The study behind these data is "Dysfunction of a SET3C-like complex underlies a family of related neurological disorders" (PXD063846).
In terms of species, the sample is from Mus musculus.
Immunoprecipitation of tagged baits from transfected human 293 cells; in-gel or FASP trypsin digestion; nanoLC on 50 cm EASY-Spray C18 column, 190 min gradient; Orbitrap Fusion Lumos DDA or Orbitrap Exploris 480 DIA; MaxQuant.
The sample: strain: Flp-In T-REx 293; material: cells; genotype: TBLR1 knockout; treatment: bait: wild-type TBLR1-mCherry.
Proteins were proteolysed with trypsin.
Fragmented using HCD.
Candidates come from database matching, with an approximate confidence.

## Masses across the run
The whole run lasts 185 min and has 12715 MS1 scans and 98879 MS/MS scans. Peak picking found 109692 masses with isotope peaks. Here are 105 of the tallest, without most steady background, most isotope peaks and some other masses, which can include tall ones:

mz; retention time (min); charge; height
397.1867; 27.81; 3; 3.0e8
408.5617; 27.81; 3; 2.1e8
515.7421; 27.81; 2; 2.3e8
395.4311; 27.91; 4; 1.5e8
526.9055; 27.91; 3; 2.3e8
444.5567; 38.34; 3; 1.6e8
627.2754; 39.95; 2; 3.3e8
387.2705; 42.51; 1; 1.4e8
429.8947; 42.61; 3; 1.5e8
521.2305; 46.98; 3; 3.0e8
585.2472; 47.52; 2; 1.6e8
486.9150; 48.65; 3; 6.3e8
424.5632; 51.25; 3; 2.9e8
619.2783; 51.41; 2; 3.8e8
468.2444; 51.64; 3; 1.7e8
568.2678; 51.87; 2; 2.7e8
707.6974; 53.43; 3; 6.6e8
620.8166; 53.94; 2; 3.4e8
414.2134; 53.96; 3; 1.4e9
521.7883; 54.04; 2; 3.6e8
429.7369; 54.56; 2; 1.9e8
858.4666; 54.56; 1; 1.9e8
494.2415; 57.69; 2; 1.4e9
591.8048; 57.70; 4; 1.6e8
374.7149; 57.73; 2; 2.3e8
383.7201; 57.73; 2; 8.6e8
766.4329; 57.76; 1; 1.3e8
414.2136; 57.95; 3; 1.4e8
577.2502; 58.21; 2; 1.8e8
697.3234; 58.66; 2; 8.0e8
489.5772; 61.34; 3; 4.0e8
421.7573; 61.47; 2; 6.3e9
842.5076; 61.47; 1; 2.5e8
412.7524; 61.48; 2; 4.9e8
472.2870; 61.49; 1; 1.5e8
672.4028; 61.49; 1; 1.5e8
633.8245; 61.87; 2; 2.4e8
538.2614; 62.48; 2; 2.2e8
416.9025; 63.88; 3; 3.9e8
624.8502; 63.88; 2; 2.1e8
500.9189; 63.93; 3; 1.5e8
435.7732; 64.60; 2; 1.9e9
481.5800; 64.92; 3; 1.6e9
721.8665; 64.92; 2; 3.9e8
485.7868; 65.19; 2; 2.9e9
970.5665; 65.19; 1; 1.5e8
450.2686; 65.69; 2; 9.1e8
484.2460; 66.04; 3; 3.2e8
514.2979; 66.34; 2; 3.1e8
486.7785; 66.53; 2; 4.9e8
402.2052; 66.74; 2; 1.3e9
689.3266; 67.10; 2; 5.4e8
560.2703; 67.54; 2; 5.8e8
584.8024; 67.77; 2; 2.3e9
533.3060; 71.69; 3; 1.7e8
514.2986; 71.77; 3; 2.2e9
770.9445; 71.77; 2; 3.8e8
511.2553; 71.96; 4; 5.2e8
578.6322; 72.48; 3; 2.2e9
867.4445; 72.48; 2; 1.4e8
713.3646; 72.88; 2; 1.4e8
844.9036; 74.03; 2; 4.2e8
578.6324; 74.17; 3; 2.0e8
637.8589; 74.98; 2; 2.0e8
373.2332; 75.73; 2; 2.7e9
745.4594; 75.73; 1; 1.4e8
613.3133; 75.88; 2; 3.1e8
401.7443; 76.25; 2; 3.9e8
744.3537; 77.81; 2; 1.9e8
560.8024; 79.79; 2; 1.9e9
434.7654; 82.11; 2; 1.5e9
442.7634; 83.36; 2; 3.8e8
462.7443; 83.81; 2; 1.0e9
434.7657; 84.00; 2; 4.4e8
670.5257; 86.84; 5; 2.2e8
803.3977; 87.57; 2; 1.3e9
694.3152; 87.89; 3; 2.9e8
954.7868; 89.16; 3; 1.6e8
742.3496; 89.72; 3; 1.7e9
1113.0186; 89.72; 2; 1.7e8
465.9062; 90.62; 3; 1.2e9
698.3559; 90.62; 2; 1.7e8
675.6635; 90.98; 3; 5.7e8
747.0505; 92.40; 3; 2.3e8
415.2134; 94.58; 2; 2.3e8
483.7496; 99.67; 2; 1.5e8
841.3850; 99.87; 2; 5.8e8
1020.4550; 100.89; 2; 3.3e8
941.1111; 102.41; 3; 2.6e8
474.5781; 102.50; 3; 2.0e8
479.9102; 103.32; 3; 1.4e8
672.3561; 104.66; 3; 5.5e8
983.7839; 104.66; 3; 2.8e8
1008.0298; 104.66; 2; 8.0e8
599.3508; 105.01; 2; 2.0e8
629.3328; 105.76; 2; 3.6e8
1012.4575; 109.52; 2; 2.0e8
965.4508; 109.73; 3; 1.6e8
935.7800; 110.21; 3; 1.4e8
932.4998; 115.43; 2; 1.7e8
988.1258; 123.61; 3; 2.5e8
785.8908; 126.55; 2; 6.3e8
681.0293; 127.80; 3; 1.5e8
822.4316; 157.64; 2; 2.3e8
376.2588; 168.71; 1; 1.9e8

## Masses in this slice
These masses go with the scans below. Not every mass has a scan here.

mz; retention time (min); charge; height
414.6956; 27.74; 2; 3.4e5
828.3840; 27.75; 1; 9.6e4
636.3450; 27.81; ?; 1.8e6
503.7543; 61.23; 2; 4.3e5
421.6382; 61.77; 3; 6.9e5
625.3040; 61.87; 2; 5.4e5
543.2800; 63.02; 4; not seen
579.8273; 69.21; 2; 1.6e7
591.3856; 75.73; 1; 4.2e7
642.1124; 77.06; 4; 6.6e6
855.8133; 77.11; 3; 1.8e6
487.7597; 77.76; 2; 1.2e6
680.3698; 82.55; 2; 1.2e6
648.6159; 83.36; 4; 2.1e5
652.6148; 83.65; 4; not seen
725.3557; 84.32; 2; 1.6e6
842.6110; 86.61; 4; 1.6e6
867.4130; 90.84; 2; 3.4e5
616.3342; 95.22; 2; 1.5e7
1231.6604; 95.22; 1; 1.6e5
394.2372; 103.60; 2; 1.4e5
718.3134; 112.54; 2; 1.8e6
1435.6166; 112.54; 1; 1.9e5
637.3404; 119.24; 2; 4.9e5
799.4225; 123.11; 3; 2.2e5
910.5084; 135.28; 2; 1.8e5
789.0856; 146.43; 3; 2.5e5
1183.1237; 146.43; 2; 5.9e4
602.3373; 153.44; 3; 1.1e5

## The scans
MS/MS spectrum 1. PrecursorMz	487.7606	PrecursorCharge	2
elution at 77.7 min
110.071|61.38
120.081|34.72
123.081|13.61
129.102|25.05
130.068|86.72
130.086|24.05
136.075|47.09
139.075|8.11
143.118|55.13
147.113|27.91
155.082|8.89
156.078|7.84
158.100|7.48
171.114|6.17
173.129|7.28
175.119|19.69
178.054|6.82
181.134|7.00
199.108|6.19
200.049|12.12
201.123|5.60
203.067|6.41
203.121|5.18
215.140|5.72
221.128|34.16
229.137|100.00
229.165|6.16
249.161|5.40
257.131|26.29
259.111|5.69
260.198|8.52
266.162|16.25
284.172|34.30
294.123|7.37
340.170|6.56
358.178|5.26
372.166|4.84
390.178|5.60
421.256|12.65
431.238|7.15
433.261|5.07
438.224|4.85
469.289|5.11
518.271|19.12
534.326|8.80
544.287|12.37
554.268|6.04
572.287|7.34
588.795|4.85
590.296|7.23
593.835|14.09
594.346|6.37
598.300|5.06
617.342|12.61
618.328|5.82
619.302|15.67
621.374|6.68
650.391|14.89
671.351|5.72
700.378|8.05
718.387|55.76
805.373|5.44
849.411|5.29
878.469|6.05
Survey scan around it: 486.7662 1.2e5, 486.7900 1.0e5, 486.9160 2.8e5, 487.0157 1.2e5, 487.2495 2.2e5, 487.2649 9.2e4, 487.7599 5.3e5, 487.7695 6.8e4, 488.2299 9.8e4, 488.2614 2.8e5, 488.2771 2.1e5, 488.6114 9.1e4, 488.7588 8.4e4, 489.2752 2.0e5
Assigned peaks: 147.113 (y1 +K); 284.172 (y2 +H); 431.238 (y3 +F); 518.271 (y4 +S); 617.342 (y5 +V); 718.387 (y6 +T); 257.131 (b2 +(+26)-VM); 358.178 (b3 +T); 129.102 (y1-H2O); 130.086 (y1-NH3); 266.162 (y2-H2O); 700.378 (y6-H2O); 340.170 (b3-H2O); 229.137 (a2); 173.129 (int TV-CO); 201.123 (int TV); 372.166 (int SFH); 110.071 (Imm-H); 120.081 (Imm-F)
First choice: (+26)-VMTVSFHK
Reliability: about even
Could also be: n/a

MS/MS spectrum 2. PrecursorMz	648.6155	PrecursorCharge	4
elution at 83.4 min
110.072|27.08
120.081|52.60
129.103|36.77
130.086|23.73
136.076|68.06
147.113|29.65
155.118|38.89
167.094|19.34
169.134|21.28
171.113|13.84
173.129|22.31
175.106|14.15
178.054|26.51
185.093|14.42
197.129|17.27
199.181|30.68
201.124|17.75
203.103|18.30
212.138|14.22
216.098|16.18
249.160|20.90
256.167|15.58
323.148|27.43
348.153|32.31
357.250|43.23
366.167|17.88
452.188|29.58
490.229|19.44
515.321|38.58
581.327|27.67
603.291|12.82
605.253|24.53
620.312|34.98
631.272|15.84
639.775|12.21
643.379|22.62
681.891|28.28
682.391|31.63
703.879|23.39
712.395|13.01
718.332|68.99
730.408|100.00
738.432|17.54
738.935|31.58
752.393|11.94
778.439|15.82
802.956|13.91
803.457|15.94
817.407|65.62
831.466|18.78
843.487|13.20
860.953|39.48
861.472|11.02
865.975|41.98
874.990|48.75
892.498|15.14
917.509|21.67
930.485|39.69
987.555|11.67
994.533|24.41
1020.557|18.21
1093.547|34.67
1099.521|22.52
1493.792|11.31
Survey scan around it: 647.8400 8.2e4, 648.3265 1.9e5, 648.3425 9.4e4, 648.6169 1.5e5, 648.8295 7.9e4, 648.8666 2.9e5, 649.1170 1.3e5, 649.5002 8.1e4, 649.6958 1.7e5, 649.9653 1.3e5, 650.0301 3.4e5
Assigned peaks: 147.113 (y1 +K); 357.250 (y3 +PI); 515.321 (y5 +GT); 643.379 (y6 +Q); 730.408 (y7 +S); 843.487 (y8 +I); 987.555 (y10 +GS); 892.498 (y17++); 155.118 (b1 +(+26)-K); 256.167 (b2 +T); 581.327 (b5 +PEV); 681.891 (b12++); 738.432 (b13++ +I); 802.956 (b14++ +E); 831.466 (b15++ +G); 874.990 (b16++ +S); 129.103 (y1-H2O); 130.086 (y1-NH3); 249.160 (y5-H2O++); 712.395 (y7-H2O); 865.975 (b16-H2O++); 682.391 (b12++ M+1); 803.457 (b14++ M+1)
First choice: (+26)-KTPEVVQSTRPIIEGSISQGTPIK
Reliability: highly likely
Could also be: n/a

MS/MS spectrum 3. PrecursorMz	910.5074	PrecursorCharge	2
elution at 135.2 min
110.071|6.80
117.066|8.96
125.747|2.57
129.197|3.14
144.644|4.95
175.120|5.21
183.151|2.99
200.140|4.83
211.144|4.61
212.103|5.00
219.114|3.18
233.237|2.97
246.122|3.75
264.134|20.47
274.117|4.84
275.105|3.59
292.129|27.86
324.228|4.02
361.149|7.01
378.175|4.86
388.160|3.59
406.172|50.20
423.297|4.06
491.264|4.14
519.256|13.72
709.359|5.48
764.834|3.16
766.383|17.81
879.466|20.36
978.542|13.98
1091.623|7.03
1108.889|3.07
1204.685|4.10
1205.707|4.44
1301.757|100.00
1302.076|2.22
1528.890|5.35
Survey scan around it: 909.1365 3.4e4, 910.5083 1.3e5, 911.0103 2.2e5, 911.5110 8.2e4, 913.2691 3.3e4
Assigned peaks: 175.120 (y1 +R); 709.359 (y7); 766.383 (y8 +G); 879.466 (y9 +L); 978.542 (y10 +V); 1091.623 (y11 +L); 1204.685 (y12 +L); 1301.757 (y13 +P); 1528.890 (y15 +NI); 292.129 (b2 +(cam)-SF); 406.172 (b3 +N); 519.256 (b4 +I); 274.117 (b2-H2O); 388.160 (b3-H2O); 117.066 (a1); 264.134 (a2); 378.175 (a3); 491.264 (a4); 183.151 (int IP-CO); 211.144 (int IP); 324.228 (int IPL); 423.297 (int PLLV)
First choice: (cam)-SFNIPLLVLGGGGYTVR
Reliability: more likely than not
Could also be: n/a

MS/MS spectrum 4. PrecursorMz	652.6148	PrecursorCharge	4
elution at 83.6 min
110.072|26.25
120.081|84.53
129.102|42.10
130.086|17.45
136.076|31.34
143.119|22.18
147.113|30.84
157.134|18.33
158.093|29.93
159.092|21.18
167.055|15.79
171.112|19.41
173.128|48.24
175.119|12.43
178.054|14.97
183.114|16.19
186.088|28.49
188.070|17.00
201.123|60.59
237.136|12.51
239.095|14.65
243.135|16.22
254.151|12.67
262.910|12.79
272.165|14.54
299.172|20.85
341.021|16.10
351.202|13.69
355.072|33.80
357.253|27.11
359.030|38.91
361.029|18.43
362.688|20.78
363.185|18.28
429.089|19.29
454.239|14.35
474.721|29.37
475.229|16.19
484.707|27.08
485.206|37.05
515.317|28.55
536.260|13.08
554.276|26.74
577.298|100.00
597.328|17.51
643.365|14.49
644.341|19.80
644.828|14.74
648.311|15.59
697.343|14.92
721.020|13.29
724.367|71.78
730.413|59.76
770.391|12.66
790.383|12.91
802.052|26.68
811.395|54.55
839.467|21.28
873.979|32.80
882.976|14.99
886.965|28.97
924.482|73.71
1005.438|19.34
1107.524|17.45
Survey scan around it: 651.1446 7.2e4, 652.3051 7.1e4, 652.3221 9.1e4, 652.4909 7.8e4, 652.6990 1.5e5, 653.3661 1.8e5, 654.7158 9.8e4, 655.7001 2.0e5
Assigned peaks: 147.113 (y1 +K); 357.253 (y3 +PI); 515.317 (y5 +GT); 643.365 (y6 +Q); 730.413 (y7 +S); 171.112 (b1 +(ac)-K); 272.165 (b2 +T); 597.328 (b5 +PEV); 839.467 (b15++); 882.976 (b16++ +S); 129.102 (y1-H2O); 130.086 (y1-NH3); 254.151 (b2-H2O); 351.202 (b3-H2O); 873.979 (b16-H2O++); 143.119 (a1)
First choice: (ac)-KTPEVVQSTRPIIEGSISQGTPIK
Reliability: less likely
Could also be: n/a

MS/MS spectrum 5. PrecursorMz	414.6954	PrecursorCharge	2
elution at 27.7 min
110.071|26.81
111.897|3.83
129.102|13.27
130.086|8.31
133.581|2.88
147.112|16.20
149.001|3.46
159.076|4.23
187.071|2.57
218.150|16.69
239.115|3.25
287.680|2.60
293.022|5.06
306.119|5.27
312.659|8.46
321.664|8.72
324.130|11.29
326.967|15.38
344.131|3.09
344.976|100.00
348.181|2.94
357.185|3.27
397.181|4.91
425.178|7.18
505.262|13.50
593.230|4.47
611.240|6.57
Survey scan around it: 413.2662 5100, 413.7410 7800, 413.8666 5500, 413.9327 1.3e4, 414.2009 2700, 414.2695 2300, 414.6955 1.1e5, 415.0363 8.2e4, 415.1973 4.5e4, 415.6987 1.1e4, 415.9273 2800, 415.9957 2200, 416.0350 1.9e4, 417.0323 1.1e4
Assigned peaks: 147.112 (y1 +K); 218.150 (y2 +A); 505.262 (y5 +TGE); 321.664 (y6++ +H); 357.185 (y7++ +A); 187.071 (b2 +DA); 324.130 (b3 +H); 425.178 (b4 +T); 611.240 (b6 +GE); 306.119 (b6++); 129.102 (y1-H2O); 130.086 (y1-NH3); 312.659 (y6-H2O++); 348.181 (y7-H2O++); 593.230 (b6-H2O); 159.076 (a2); 397.181 (a4); 239.115 (int HT); 110.071 (Imm-H)
First choice: DAHTGEAK
Reliability: almost certain
Could also be: n/a

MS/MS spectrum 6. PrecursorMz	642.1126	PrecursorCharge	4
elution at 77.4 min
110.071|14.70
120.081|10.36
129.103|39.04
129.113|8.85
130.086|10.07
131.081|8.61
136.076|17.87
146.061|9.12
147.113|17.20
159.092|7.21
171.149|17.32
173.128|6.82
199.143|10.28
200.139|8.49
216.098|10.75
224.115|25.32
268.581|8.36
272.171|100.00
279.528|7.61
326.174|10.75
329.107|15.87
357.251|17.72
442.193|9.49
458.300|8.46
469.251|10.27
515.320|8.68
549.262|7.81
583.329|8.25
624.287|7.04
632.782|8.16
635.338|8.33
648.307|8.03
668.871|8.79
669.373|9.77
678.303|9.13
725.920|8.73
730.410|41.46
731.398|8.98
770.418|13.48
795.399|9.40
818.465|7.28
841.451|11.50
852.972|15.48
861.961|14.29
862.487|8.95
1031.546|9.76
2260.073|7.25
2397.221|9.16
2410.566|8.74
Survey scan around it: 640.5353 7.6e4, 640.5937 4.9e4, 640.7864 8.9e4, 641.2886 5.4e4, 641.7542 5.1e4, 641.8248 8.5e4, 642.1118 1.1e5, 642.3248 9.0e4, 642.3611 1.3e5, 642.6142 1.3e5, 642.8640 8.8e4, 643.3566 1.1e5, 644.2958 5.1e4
Relative to scan 2, this peptide measures about 26.01 Da lighter. Shared peaks include scan 2's y1, y3, y5 and y7. Moved by the same mass, divided by the ion's charge: that scan's b12++ to 668.871, b15++ to 818.465.
Assigned peaks: 147.113 (y1 +K); 357.251 (y3 +PI); 458.300 (y4 +T); 515.320 (y5 +G); 730.410 (y7 +SQ); 668.871 (b12++); 818.465 (b15++ +IEG); 861.961 (b16++ +S); 129.103 (y1-H2O); 130.086 (y1-NH3); 852.972 (b16-H2O++); 326.174 (int PEV); 129.113 (Imm-R); 669.373 (b12++ M+1)
First choice: KTPEVVQSTRPIIEGSISQGTPIK
Reliability: highly likely
Could also be: n/a

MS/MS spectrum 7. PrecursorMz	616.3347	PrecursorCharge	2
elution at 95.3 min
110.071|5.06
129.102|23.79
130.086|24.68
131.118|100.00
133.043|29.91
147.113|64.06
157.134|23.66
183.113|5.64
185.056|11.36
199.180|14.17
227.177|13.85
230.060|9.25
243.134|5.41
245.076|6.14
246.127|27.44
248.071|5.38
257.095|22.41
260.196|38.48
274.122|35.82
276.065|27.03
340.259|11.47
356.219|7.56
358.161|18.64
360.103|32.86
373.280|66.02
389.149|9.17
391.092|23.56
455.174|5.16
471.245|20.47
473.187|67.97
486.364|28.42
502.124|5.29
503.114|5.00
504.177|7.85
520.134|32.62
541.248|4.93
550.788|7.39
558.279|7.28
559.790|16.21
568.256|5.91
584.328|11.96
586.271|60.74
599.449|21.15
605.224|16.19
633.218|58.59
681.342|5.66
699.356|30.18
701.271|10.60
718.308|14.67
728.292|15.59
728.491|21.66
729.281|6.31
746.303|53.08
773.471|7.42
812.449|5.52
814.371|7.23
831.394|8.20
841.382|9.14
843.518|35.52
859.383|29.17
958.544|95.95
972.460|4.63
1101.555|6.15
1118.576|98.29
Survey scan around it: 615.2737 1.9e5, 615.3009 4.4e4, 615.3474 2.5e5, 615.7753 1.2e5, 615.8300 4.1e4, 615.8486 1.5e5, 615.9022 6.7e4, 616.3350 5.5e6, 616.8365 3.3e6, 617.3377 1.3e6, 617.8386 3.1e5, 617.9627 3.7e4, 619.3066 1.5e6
Assigned peaks: 147.113 (y1 +K); 260.196 (y2 +I); 373.280 (y3 +L); 486.364 (y4 +I); 599.449 (y5 +L); 728.491 (y6 +E); 843.518 (y7 +D); 958.544 (y8 +D); 1118.576 (y9 +C(cam)); 559.790 (y9++); 274.122 (b2 +IC(cam)); 389.149 (b3 +D); 504.177 (b4 +D); 633.218 (b5 +E); 746.303 (b6 +L); 859.383 (b7 +I); 129.102 (y1-H2O); 130.086 (y1-NH3); 1101.555 (y9-NH3); 550.788 (y9-H2O++); 728.292 (b6-H2O); 841.382 (b7-H2O); 246.127 (a2); 605.224 (a5); 718.308 (a6); 831.394 (a7); 199.180 (int LI-CO); 227.177 (int LI); 243.134 (int EL); 245.076 (int DE); 248.071 (int C(cam)D-CO); 276.065 (int C(cam)D); 340.259 (int LIL); 356.219 (int ELI); 358.161 (int DEL); 360.103 (int DDE); 391.092 (int C(cam)DD); 471.245 (int DELI); 473.187 (int DDEL); 520.134 (int C(cam)DDE); 133.043 (Imm-C(cam))
First choice: IC(cam)DDELILIK
Reliability: almost certain
Could also be: n/a

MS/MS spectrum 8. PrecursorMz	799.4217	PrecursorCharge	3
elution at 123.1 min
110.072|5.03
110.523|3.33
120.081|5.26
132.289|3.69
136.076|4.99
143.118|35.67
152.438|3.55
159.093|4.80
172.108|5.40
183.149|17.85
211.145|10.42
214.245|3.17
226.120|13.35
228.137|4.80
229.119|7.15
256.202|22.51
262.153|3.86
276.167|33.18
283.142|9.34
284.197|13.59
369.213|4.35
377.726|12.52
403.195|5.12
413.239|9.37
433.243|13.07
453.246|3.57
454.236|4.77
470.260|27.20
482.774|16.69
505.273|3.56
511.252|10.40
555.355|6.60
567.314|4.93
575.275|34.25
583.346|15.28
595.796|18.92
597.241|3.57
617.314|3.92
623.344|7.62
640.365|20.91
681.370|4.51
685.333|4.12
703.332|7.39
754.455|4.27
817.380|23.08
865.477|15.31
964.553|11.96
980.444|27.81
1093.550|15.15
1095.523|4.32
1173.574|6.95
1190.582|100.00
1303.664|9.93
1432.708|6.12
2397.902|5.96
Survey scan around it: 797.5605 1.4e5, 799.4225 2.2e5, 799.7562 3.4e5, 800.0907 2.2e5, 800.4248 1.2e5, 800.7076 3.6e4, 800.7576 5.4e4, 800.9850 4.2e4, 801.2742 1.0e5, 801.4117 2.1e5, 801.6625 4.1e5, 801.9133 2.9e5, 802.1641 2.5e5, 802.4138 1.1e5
Assigned peaks: 276.167 (y2 +TR); 575.275 (y5 +PSD); 703.332 (y6 +Q); 817.380 (y7 +N); 980.444 (y8 +Y); 1190.582 (y10 +PL); 595.796 (y10++); 1303.664 (y11 +L); 1432.708 (y12 +E); 284.197 (b2 +(cam)-IL); 413.239 (b3 +E); 470.260 (b4 +G); 583.346 (b5 +L); 640.365 (b6 +G); 865.477 (b8 +PQ); 964.553 (b9 +V); 685.333 (y6-H2O); 143.118 (a1); 256.202 (a2); 555.355 (a5); 183.149 (int LP-CO); 211.145 (int LP); 226.120 (int PQ); 229.119 (int VE); 283.142 (int GPQ); 567.314 (int PQVEL); 136.076 (Imm-Y)
First choice: (cam)-ILEGLGPQVELPLYNQPSDTR
Reliability: more likely than not
Could also be: n/a

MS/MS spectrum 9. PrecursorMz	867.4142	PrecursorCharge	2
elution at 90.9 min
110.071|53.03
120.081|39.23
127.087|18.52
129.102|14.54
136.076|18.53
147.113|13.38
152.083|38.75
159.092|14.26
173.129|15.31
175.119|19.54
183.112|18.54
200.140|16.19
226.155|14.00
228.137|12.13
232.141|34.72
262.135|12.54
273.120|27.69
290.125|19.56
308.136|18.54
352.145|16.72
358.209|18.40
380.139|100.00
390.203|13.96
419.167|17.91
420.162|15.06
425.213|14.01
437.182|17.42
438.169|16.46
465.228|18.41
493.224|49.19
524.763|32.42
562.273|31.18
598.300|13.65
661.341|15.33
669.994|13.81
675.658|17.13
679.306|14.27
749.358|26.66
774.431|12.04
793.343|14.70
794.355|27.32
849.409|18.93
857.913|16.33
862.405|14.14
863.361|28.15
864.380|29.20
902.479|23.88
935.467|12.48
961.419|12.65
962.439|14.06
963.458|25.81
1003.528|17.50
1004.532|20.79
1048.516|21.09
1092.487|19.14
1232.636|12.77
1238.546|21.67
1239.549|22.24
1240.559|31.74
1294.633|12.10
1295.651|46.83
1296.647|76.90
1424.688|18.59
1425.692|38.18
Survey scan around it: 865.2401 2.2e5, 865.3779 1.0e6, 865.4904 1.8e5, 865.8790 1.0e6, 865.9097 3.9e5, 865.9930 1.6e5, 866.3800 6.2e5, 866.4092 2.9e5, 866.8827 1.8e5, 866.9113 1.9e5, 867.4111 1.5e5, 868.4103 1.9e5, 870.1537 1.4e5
Assigned peaks: none
First choice: no confident match

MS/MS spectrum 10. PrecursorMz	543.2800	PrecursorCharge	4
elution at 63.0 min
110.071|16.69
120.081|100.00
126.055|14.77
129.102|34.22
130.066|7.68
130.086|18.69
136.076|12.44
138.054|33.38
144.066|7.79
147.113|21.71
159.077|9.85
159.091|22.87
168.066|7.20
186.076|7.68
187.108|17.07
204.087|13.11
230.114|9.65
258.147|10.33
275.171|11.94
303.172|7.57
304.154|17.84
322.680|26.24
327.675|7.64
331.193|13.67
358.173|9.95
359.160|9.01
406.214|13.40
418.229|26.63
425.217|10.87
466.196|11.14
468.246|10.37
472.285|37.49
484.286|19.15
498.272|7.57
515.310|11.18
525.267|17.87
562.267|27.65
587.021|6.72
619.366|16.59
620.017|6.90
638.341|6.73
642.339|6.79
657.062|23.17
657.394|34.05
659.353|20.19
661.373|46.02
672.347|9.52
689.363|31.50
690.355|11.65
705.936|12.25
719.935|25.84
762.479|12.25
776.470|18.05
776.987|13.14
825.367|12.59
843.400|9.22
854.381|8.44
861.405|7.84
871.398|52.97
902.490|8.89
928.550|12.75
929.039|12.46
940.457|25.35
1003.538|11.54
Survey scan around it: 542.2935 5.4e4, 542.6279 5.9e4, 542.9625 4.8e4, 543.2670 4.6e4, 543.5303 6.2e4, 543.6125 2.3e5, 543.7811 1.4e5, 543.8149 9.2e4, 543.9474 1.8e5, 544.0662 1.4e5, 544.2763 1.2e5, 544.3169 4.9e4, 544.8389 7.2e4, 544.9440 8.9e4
Assigned peaks: 425.217 (y3 +SYR); 562.267 (y4 +H); 902.490 (y8); 1003.538 (y9 +T); 525.267 (b4); 638.341 (b5 +I); 110.071 (Imm-H); 136.076 (Imm-Y); 159.091 (Imm-W)
First choice: KC(cam)VHIWNTQTGALVHSYR
Reliability: more likely than not
Could also be: n/a

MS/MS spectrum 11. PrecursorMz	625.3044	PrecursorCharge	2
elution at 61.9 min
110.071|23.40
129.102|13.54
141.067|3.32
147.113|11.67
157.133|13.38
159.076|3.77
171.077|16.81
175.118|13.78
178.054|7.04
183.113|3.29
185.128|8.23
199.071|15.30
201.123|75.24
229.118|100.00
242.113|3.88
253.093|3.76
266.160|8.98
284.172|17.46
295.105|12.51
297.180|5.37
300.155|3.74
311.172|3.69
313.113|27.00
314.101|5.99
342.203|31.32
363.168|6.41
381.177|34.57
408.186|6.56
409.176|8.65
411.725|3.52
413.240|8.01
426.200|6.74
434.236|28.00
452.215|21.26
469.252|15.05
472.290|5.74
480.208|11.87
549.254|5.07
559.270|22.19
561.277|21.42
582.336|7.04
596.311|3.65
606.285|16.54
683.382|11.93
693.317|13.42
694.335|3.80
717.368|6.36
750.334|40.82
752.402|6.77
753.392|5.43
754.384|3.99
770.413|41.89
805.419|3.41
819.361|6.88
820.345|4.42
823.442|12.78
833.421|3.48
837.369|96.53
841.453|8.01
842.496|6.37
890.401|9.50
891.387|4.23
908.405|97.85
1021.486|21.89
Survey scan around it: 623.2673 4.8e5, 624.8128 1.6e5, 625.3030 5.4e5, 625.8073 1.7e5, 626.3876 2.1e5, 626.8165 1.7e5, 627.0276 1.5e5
Assigned peaks: 175.118 (y1 +R); 434.236 (y4 +STA); 549.254 (y5 +D); 606.285 (y6 +G); 693.317 (y7 +S); 750.334 (y8 +G); 837.369 (y9 +S); 908.405 (y10 +A); 1021.486 (y11 +L); 229.118 (b2 +DL); 342.203 (b3 +L); 413.240 (b4 +A); 819.361 (y9-H2O); 820.345 (y9-NH3); 890.401 (y10-H2O); 891.387 (y10-NH3); 559.270 (y12-NH3++); 201.123 (a2); 141.067 (int AS-H2O); 157.133 (int LA-CO); 159.076 (int AS); 185.128 (int LA)
First choice: DLLASGSGDSTAR
Reliability: almost certain
Could also be: n/a

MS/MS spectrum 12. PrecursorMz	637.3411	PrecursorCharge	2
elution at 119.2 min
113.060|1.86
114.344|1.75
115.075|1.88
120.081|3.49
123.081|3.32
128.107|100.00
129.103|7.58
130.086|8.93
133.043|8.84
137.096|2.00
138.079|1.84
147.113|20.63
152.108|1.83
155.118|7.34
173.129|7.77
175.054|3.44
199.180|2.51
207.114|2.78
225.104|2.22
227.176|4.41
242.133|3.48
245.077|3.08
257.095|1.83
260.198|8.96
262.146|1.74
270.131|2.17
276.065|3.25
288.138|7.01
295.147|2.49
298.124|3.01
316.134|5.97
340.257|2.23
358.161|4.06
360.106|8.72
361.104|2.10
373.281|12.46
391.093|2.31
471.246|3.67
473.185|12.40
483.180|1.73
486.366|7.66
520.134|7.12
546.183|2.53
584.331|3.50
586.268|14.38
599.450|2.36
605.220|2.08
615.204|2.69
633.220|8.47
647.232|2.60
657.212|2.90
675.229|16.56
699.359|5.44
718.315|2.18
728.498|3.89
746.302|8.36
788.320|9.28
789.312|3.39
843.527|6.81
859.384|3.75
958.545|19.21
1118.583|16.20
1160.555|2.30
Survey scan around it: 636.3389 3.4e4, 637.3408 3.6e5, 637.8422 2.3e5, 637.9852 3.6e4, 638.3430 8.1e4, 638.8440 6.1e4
Against scan 7, this peptide measures about 42.01 Da heavier. Recurring here: scan 7's y2, y3, y4, y5, y6, y7, y8 and y9. Moved by the same mass: that scan's b2 to 316.134, b4 to 546.183, b5 to 675.229, b6 to 788.320.
Assigned peaks: 147.113 (y1 +K); 260.198 (y2 +I); 373.281 (y3 +L); 486.366 (y4 +I); 599.450 (y5 +L); 728.498 (y6 +E); 843.527 (y7 +D); 958.545 (y8 +D); 1118.583 (y9 +C(cam)); 316.134 (b2 +(ac)-IC(cam)); 546.183 (b4 +DD); 675.229 (b5 +E); 788.320 (b6 +L); 129.103 (y1-H2O); 130.086 (y1-NH3); 298.124 (b2-H2O); 657.212 (b5-H2O); 128.107 (a1); 288.138 (a2); 647.232 (a5); 199.180 (int LI-CO); 227.176 (int LI); 245.077 (int DE); 276.065 (int C(cam)D); 358.161 (int DEL); 360.106 (int DDE); 391.093 (int C(cam)DD); 471.246 (int DELI); 473.185 (int DDEL); 520.134 (int C(cam)DDE); 133.043 (Imm-C(cam))
First choice: (ac)-IC(cam)DDELILIK
Reliability: highly likely
Could also be: n/a

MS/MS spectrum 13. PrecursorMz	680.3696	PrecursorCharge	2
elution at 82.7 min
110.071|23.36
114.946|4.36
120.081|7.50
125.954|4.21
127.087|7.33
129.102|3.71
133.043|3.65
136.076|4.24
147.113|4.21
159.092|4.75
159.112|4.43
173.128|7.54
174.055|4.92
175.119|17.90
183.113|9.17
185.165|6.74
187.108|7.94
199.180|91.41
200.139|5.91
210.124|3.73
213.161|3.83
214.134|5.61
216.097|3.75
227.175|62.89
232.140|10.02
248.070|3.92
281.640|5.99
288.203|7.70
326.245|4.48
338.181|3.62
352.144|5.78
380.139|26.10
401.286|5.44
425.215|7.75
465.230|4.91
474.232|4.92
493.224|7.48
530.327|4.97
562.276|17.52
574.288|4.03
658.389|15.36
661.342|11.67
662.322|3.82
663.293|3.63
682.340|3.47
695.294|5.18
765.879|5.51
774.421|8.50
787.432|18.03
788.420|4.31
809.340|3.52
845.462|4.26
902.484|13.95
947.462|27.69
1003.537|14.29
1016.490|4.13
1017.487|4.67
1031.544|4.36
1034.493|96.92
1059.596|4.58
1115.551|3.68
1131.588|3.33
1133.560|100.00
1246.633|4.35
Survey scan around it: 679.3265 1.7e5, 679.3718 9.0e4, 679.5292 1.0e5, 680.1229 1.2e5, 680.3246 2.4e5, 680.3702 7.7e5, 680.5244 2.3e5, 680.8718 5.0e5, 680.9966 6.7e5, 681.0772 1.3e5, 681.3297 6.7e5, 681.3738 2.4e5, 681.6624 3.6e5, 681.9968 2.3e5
Assigned peaks: 175.119 (y1 +R); 288.203 (y2 +L); 401.286 (y3 +I); 530.327 (y4 +E); 658.389 (y5 +Q); 787.432 (y6 +E); 947.462 (y7 +C(cam)); 474.232 (y7++); 1034.493 (y8 +S); 1133.560 (y9 +V); 1246.633 (y10 +I); 227.175 (b2 +LI); 326.245 (b3 +V); 465.230 (y7-H2O++); 1016.490 (y8-H2O); 1115.551 (y9-H2O); 199.180 (a2); 159.112 (int VS-CO); 185.165 (int IV-CO); 187.108 (int VS); 213.161 (int IV); 248.070 (int SC(cam)); 133.043 (Imm-C(cam)); 1017.487 (y8-H2O M+1)
First choice: LIVSC(cam)EQEILR
Reliability: almost certain
Could also be: n/a

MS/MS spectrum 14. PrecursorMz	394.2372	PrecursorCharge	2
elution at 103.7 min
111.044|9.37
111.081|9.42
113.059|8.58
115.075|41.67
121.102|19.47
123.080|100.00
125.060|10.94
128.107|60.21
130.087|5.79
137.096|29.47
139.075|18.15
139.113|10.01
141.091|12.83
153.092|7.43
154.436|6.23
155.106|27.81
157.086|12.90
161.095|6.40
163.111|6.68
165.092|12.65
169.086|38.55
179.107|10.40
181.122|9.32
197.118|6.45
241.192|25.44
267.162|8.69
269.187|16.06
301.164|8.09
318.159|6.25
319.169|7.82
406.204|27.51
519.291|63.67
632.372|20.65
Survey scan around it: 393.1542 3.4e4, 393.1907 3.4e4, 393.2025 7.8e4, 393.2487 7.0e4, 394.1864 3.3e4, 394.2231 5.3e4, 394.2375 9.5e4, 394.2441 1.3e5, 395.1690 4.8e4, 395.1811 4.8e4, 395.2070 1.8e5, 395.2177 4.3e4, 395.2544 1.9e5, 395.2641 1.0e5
Assigned peaks: 519.291 (y5); 632.372 (y6 +L); 269.187 (b2 +(ac)-IL); 128.107 (a1); 241.192 (a2)
First choice: (ac)-ILGSLSR
Reliability: highly likely
Could also be: n/a

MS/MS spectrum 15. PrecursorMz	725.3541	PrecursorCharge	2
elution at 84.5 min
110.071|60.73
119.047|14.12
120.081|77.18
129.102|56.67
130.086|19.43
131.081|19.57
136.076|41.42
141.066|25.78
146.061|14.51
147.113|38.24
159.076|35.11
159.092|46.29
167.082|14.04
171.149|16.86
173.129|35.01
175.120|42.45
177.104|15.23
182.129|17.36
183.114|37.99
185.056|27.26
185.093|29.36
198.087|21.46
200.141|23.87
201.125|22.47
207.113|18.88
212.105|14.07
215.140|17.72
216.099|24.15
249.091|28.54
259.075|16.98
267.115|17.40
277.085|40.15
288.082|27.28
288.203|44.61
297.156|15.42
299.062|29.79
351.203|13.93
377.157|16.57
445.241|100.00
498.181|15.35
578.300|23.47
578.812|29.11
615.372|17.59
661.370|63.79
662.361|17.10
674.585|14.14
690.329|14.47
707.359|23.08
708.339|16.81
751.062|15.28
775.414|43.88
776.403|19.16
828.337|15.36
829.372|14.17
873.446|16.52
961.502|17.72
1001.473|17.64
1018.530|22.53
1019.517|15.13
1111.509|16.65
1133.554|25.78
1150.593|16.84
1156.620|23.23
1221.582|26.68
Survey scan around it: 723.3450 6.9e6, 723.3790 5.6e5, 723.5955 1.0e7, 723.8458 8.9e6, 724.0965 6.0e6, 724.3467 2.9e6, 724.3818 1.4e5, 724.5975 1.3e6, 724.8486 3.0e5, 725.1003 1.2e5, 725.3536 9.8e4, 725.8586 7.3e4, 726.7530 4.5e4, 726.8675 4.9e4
Assigned peaks: 175.120 (y1 +R); 288.203 (y2 +L); 615.372 (y5 +VLD); 775.414 (y6 +C(cam)); 961.502 (y8 +SV); 1018.530 (y9 +G); 1133.554 (y10 +D); 159.076 (b2 +AS); 141.066 (b2-H2O); 212.105 (b3-H2O); 131.081 (a2)
First choice: ASASDGSVC(cam)VLDLR
Reliability: almost certain
Could also be: n/a

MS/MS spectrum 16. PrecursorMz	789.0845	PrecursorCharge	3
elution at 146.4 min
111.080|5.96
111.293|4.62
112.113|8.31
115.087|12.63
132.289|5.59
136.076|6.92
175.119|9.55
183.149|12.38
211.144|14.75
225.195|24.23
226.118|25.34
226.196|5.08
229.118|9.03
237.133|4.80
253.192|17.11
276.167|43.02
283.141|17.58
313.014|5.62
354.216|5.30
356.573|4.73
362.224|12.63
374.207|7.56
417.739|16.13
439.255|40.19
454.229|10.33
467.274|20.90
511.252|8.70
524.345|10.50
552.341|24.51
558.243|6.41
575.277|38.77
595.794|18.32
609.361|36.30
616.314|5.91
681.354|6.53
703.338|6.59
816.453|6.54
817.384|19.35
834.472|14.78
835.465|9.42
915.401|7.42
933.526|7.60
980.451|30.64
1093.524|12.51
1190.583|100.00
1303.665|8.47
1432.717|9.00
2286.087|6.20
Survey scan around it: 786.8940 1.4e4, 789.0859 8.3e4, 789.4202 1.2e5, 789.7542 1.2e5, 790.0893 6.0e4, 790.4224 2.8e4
Assigned peaks: 175.119 (y1 +R); 276.167 (y2 +T); 575.277 (y5 +PSD); 703.338 (y6 +Q); 817.384 (y7 +N); 980.451 (y8 +Y); 1093.524 (y9 +L); 1190.583 (y10 +P); 595.794 (y10++); 1303.665 (y11 +L); 1432.717 (y12 +E); 253.192 (b2 +(+26)-IL); 439.255 (b4 +EG); 552.341 (b5 +L); 609.361 (b6 +G); 834.472 (b8 +PQ); 816.453 (b8-H2O); 112.113 (a1); 225.195 (a2); 524.345 (a5); 183.149 (int LP-CO); 211.144 (int LP); 226.118 (int PQ); 229.118 (int VE); 283.141 (int GPQ); 374.207 (int PLY); 454.229 (int PQVE); 616.314 (int PLYNQ); 136.076 (Imm-Y)
First choice: (+26)-ILEGLGPQVELPLYNQPSDTR
Reliability: highly likely
Could also be: n/a

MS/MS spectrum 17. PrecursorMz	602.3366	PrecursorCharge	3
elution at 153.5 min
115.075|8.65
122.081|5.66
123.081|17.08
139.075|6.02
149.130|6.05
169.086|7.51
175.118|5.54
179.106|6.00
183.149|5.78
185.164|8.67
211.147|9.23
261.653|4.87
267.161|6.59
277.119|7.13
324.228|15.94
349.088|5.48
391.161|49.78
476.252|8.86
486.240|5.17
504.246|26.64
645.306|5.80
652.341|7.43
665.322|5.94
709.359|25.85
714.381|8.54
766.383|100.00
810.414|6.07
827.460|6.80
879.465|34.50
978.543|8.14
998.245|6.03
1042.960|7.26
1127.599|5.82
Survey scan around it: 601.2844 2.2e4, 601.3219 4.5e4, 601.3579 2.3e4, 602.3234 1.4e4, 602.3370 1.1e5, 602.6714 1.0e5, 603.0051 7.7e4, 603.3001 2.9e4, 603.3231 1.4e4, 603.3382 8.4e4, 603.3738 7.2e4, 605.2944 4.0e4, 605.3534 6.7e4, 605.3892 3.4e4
Assigned peaks: 175.118 (y1 +R); 652.341 (y6); 709.359 (y7 +G); 766.383 (y8 +G); 879.465 (y9 +L); 978.543 (y10 +V); 277.119 (b2 +(ac)-SF); 391.161 (b3 +N); 504.246 (b4 +I); 714.381 (b6 +PL); 827.460 (b7 +L); 486.240 (b4-H2O); 476.252 (a4); 324.228 (int IPL)
First choice: (ac)-SFNIPLLVLGGGGYTVR
Reliability: highly likely
Could also be: n/a

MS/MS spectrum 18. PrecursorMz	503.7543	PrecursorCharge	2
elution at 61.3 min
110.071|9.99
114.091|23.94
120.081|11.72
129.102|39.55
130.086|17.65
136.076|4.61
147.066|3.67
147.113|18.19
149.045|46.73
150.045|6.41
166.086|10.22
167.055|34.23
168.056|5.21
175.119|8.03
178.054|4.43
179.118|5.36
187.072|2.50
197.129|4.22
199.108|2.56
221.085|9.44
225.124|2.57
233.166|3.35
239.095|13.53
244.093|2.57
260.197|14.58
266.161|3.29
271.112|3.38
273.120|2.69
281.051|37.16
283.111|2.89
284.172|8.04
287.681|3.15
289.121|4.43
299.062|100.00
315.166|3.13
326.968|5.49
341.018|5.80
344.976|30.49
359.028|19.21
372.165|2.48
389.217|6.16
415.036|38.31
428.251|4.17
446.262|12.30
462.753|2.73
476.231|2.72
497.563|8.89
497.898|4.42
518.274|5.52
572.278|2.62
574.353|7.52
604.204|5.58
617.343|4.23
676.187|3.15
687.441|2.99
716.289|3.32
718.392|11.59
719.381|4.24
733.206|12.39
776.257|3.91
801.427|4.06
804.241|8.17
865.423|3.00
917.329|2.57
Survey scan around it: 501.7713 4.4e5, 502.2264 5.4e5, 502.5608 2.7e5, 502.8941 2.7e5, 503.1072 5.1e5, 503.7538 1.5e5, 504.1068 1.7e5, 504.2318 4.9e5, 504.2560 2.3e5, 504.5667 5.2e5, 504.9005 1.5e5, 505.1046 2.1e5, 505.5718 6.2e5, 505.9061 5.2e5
Assigned peaks: 147.113 (y1 +K); 284.172 (y2 +H); 518.274 (y4 +SF); 617.343 (y5 +V); 718.392 (y6 +T); 865.423 (y7 +M(ox)); 289.121 (b2 +(ac)-VM(ox)); 129.102 (y1-H2O); 130.086 (y1-NH3); 266.161 (y2-H2O); 801.427 (y7-CH4SO); 225.124 (b2-CH4SO); 271.112 (b2-H2O); 114.091 (a1); 110.071 (Imm-H); 120.081 (Imm-F)
First choice: (ac)-VM(ox)TVSFHK
Reliability: more likely than not
Could also be: n/a

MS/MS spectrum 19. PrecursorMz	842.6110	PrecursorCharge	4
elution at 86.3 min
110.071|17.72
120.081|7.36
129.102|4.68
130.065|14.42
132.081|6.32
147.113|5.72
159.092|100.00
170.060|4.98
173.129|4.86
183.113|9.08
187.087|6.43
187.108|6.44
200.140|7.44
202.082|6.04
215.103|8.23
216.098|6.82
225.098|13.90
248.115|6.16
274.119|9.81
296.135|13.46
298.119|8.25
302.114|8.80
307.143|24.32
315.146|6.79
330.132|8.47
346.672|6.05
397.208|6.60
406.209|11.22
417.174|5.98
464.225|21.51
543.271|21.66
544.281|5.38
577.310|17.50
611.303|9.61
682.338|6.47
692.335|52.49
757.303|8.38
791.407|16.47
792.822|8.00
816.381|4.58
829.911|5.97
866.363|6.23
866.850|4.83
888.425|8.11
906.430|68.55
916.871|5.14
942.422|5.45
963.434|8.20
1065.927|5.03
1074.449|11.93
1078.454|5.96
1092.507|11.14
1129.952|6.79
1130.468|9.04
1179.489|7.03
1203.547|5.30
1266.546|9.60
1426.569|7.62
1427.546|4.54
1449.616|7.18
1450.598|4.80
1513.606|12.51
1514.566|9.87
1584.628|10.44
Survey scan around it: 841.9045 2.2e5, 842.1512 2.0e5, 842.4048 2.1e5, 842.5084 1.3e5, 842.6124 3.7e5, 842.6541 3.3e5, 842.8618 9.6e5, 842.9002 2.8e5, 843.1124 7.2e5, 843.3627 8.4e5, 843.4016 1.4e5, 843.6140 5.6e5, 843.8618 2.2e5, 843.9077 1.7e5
Assigned peaks: 147.113 (y1 +K); 307.143 (y2 +C(cam)); 406.209 (y3 +V); 543.271 (y4 +H); 816.381 (y6 +C(cam)I); 963.434 (y7 +M(ox)); 1078.454 (y8 +D); 1179.489 (y9 +T); 1266.546 (y10 +S); 1426.569 (y11 +C(cam)); 1513.606 (y12 +S); 757.303 (y12++); 1584.628 (y13 +A); 792.822 (y13++); 866.363 (y14++ +F); 916.871 (y15++ +T); 1074.449 (y18++ +SNN); 225.098 (b2 +HS); 296.135 (b3 +A); 464.225 (b5 +PA); 577.310 (b6 +L); 692.335 (b7 +D); 346.672 (b7++); 791.407 (b8 +V); 906.430 (b9 +D); 1092.507 (b10 +W); 129.102 (y1-H2O); 1065.927 (y18-NH3++); 1129.952 (y19-NH3++); 888.425 (b9-H2O); 1203.547 (b11-NH3); 187.108 (int DV-CO); 202.082 (int SN); 215.103 (int DV); 216.098 (int QS); 274.119 (int DW-CO); 302.114 (int DW); 315.146 (int WQ); 330.132 (int DVD); 397.208 (int PALD); 417.174 (int SNNT); 611.303 (int PALDVD); 110.071 (Imm-H); 120.081 (Imm-F); 159.092 (Imm-W)
First choice: HSAPALDVDWQSNNTFASC(cam)STDM(ox)C(cam)IHVC(cam)K
Reliability: almost certain
Could also be: n/a

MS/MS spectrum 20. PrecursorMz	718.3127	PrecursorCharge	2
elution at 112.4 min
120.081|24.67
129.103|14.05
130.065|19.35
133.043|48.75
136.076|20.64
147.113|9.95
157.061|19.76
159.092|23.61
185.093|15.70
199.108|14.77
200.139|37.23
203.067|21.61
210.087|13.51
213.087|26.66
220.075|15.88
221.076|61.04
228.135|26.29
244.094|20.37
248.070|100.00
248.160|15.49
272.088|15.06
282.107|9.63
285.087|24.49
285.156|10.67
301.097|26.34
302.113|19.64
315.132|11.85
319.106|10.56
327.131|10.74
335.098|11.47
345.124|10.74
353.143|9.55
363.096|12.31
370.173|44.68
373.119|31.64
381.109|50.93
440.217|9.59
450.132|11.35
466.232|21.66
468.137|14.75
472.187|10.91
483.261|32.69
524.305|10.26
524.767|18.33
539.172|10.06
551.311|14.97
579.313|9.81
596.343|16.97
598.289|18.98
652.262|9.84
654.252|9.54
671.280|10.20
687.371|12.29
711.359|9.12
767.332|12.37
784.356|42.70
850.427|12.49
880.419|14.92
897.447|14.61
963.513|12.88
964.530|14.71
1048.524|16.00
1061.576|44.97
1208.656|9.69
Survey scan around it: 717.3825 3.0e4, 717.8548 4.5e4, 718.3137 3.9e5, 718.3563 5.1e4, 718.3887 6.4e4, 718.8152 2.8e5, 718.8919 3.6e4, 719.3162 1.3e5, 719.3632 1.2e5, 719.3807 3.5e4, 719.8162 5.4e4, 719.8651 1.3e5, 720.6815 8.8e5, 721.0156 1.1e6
Assigned peaks: 221.076 (y2 +SD); 381.109 (y3 +C(cam)); 468.137 (y4 +S); 539.172 (y5 +A); 652.262 (y6 +L); 302.113 (b2 +WD); 671.280 (b6); 784.356 (b7 +L); 897.447 (b8 +L); 203.067 (y2-H2O); 363.096 (y3-H2O); 450.132 (y4-H2O); 654.252 (b6-NH3); 767.332 (b7-NH3); 880.419 (b8-NH3); 285.156 (int GNL); 301.097 (int ASC(cam)-H2O); 319.106 (int ASC(cam)); 370.173 (int PTGN); 596.343 (int PTGNLL); 133.043 (Imm-C(cam)); 159.092 (Imm-W)
First choice: WDPTGNLLASC(cam)SD
Reliability: almost certain
Could also be: n/a

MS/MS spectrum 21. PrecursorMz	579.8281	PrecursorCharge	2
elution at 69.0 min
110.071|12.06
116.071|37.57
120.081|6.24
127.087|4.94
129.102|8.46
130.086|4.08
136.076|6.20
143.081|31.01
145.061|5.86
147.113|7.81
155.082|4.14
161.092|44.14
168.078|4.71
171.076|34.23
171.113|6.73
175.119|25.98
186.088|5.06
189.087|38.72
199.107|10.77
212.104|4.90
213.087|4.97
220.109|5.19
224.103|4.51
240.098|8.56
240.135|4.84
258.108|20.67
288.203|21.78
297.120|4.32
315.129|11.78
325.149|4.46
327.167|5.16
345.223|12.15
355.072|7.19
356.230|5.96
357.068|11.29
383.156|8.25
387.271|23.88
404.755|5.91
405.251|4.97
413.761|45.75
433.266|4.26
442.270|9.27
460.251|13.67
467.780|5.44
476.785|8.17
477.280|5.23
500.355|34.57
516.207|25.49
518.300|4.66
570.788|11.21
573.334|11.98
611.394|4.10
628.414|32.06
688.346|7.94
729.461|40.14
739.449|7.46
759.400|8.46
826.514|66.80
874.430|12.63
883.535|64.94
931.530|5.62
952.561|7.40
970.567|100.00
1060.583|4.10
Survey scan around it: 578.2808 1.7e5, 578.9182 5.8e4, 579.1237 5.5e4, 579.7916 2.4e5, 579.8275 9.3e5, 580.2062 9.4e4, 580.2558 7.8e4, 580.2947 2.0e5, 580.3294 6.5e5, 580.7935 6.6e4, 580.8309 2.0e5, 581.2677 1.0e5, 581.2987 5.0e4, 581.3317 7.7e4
Assigned peaks: 175.119 (y1 +R); 288.203 (y2 +L); 387.271 (y3 +V); 500.355 (y4 +L); 628.414 (y5 +Q); 729.461 (y6 +T); 826.514 (y7 +P); 413.761 (y7++); 883.535 (y8 +G); 442.270 (y8++); 970.567 (y9 +S); 189.087 (b2 +ST); 356.230 (y6-H2O++); 404.755 (y7-H2O++); 405.251 (y7-NH3++); 433.266 (y8-H2O++); 952.561 (y9-H2O); 476.785 (y9-H2O++); 171.076 (b2-H2O); 258.108 (b3-H2O); 315.129 (b4-H2O); 161.092 (a2); 127.087 (int GP-CO); 145.061 (int SG); 155.082 (int GP); 171.113 (int PT-CO); 199.107 (int PT); 327.167 (int PTQ)
First choice: STSGPTQLVLR
Reliability: almost certain
Could also be: n/a

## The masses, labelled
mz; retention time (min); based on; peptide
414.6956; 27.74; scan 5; DAHTGEAK
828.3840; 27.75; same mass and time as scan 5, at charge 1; DAHTGEAK
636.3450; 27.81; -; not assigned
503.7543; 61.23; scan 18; (ac)-VM(ox)TVSFHK (uncertain)
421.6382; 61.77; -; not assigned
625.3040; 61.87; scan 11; DLLASGSGDSTAR
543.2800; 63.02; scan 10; KC(cam)VHIWNTQTGALVHSYR (uncertain)
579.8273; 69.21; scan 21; STSGPTQLVLR
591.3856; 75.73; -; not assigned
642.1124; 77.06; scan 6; KTPEVVQSTRPIIEGSISQGTPIK
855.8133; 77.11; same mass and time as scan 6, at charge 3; KTPEVVQSTRPIIEGSISQGTPIK
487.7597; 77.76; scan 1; (+26)-VMTVSFHK (uncertain)
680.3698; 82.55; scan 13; LIVSC(cam)EQEILR
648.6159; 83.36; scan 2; (+26)-KTPEVVQSTRPIIEGSISQGTPIK
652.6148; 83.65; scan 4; (ac)-KTPEVVQSTRPIIEGSISQGTPIK (only a guess)
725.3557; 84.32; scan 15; ASASDGSVC(cam)VLDLR
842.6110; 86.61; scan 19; HSAPALDVDWQSNNTFASC(cam)STDM(ox)C(cam)IHVC(cam)K
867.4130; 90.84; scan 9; not assigned
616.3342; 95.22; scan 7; IC(cam)DDELILIK
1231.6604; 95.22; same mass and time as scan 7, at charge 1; IC(cam)DDELILIK
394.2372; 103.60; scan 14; (ac)-ILGSLSR
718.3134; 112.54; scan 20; WDPTGNLLASC(cam)SD
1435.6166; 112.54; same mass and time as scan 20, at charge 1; WDPTGNLLASC(cam)SD
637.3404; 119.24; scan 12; (ac)-IC(cam)DDELILIK
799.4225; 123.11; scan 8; (cam)-ILEGLGPQVELPLYNQPSDTR (uncertain)
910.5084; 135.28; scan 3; (cam)-SFNIPLLVLGGGGYTVR (uncertain)
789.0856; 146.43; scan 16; (+26)-ILEGLGPQVELPLYNQPSDTR
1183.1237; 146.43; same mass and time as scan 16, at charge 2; (+26)-ILEGLGPQVELPLYNQPSDTR
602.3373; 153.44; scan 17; (ac)-SFNIPLLVLGGGGYTVR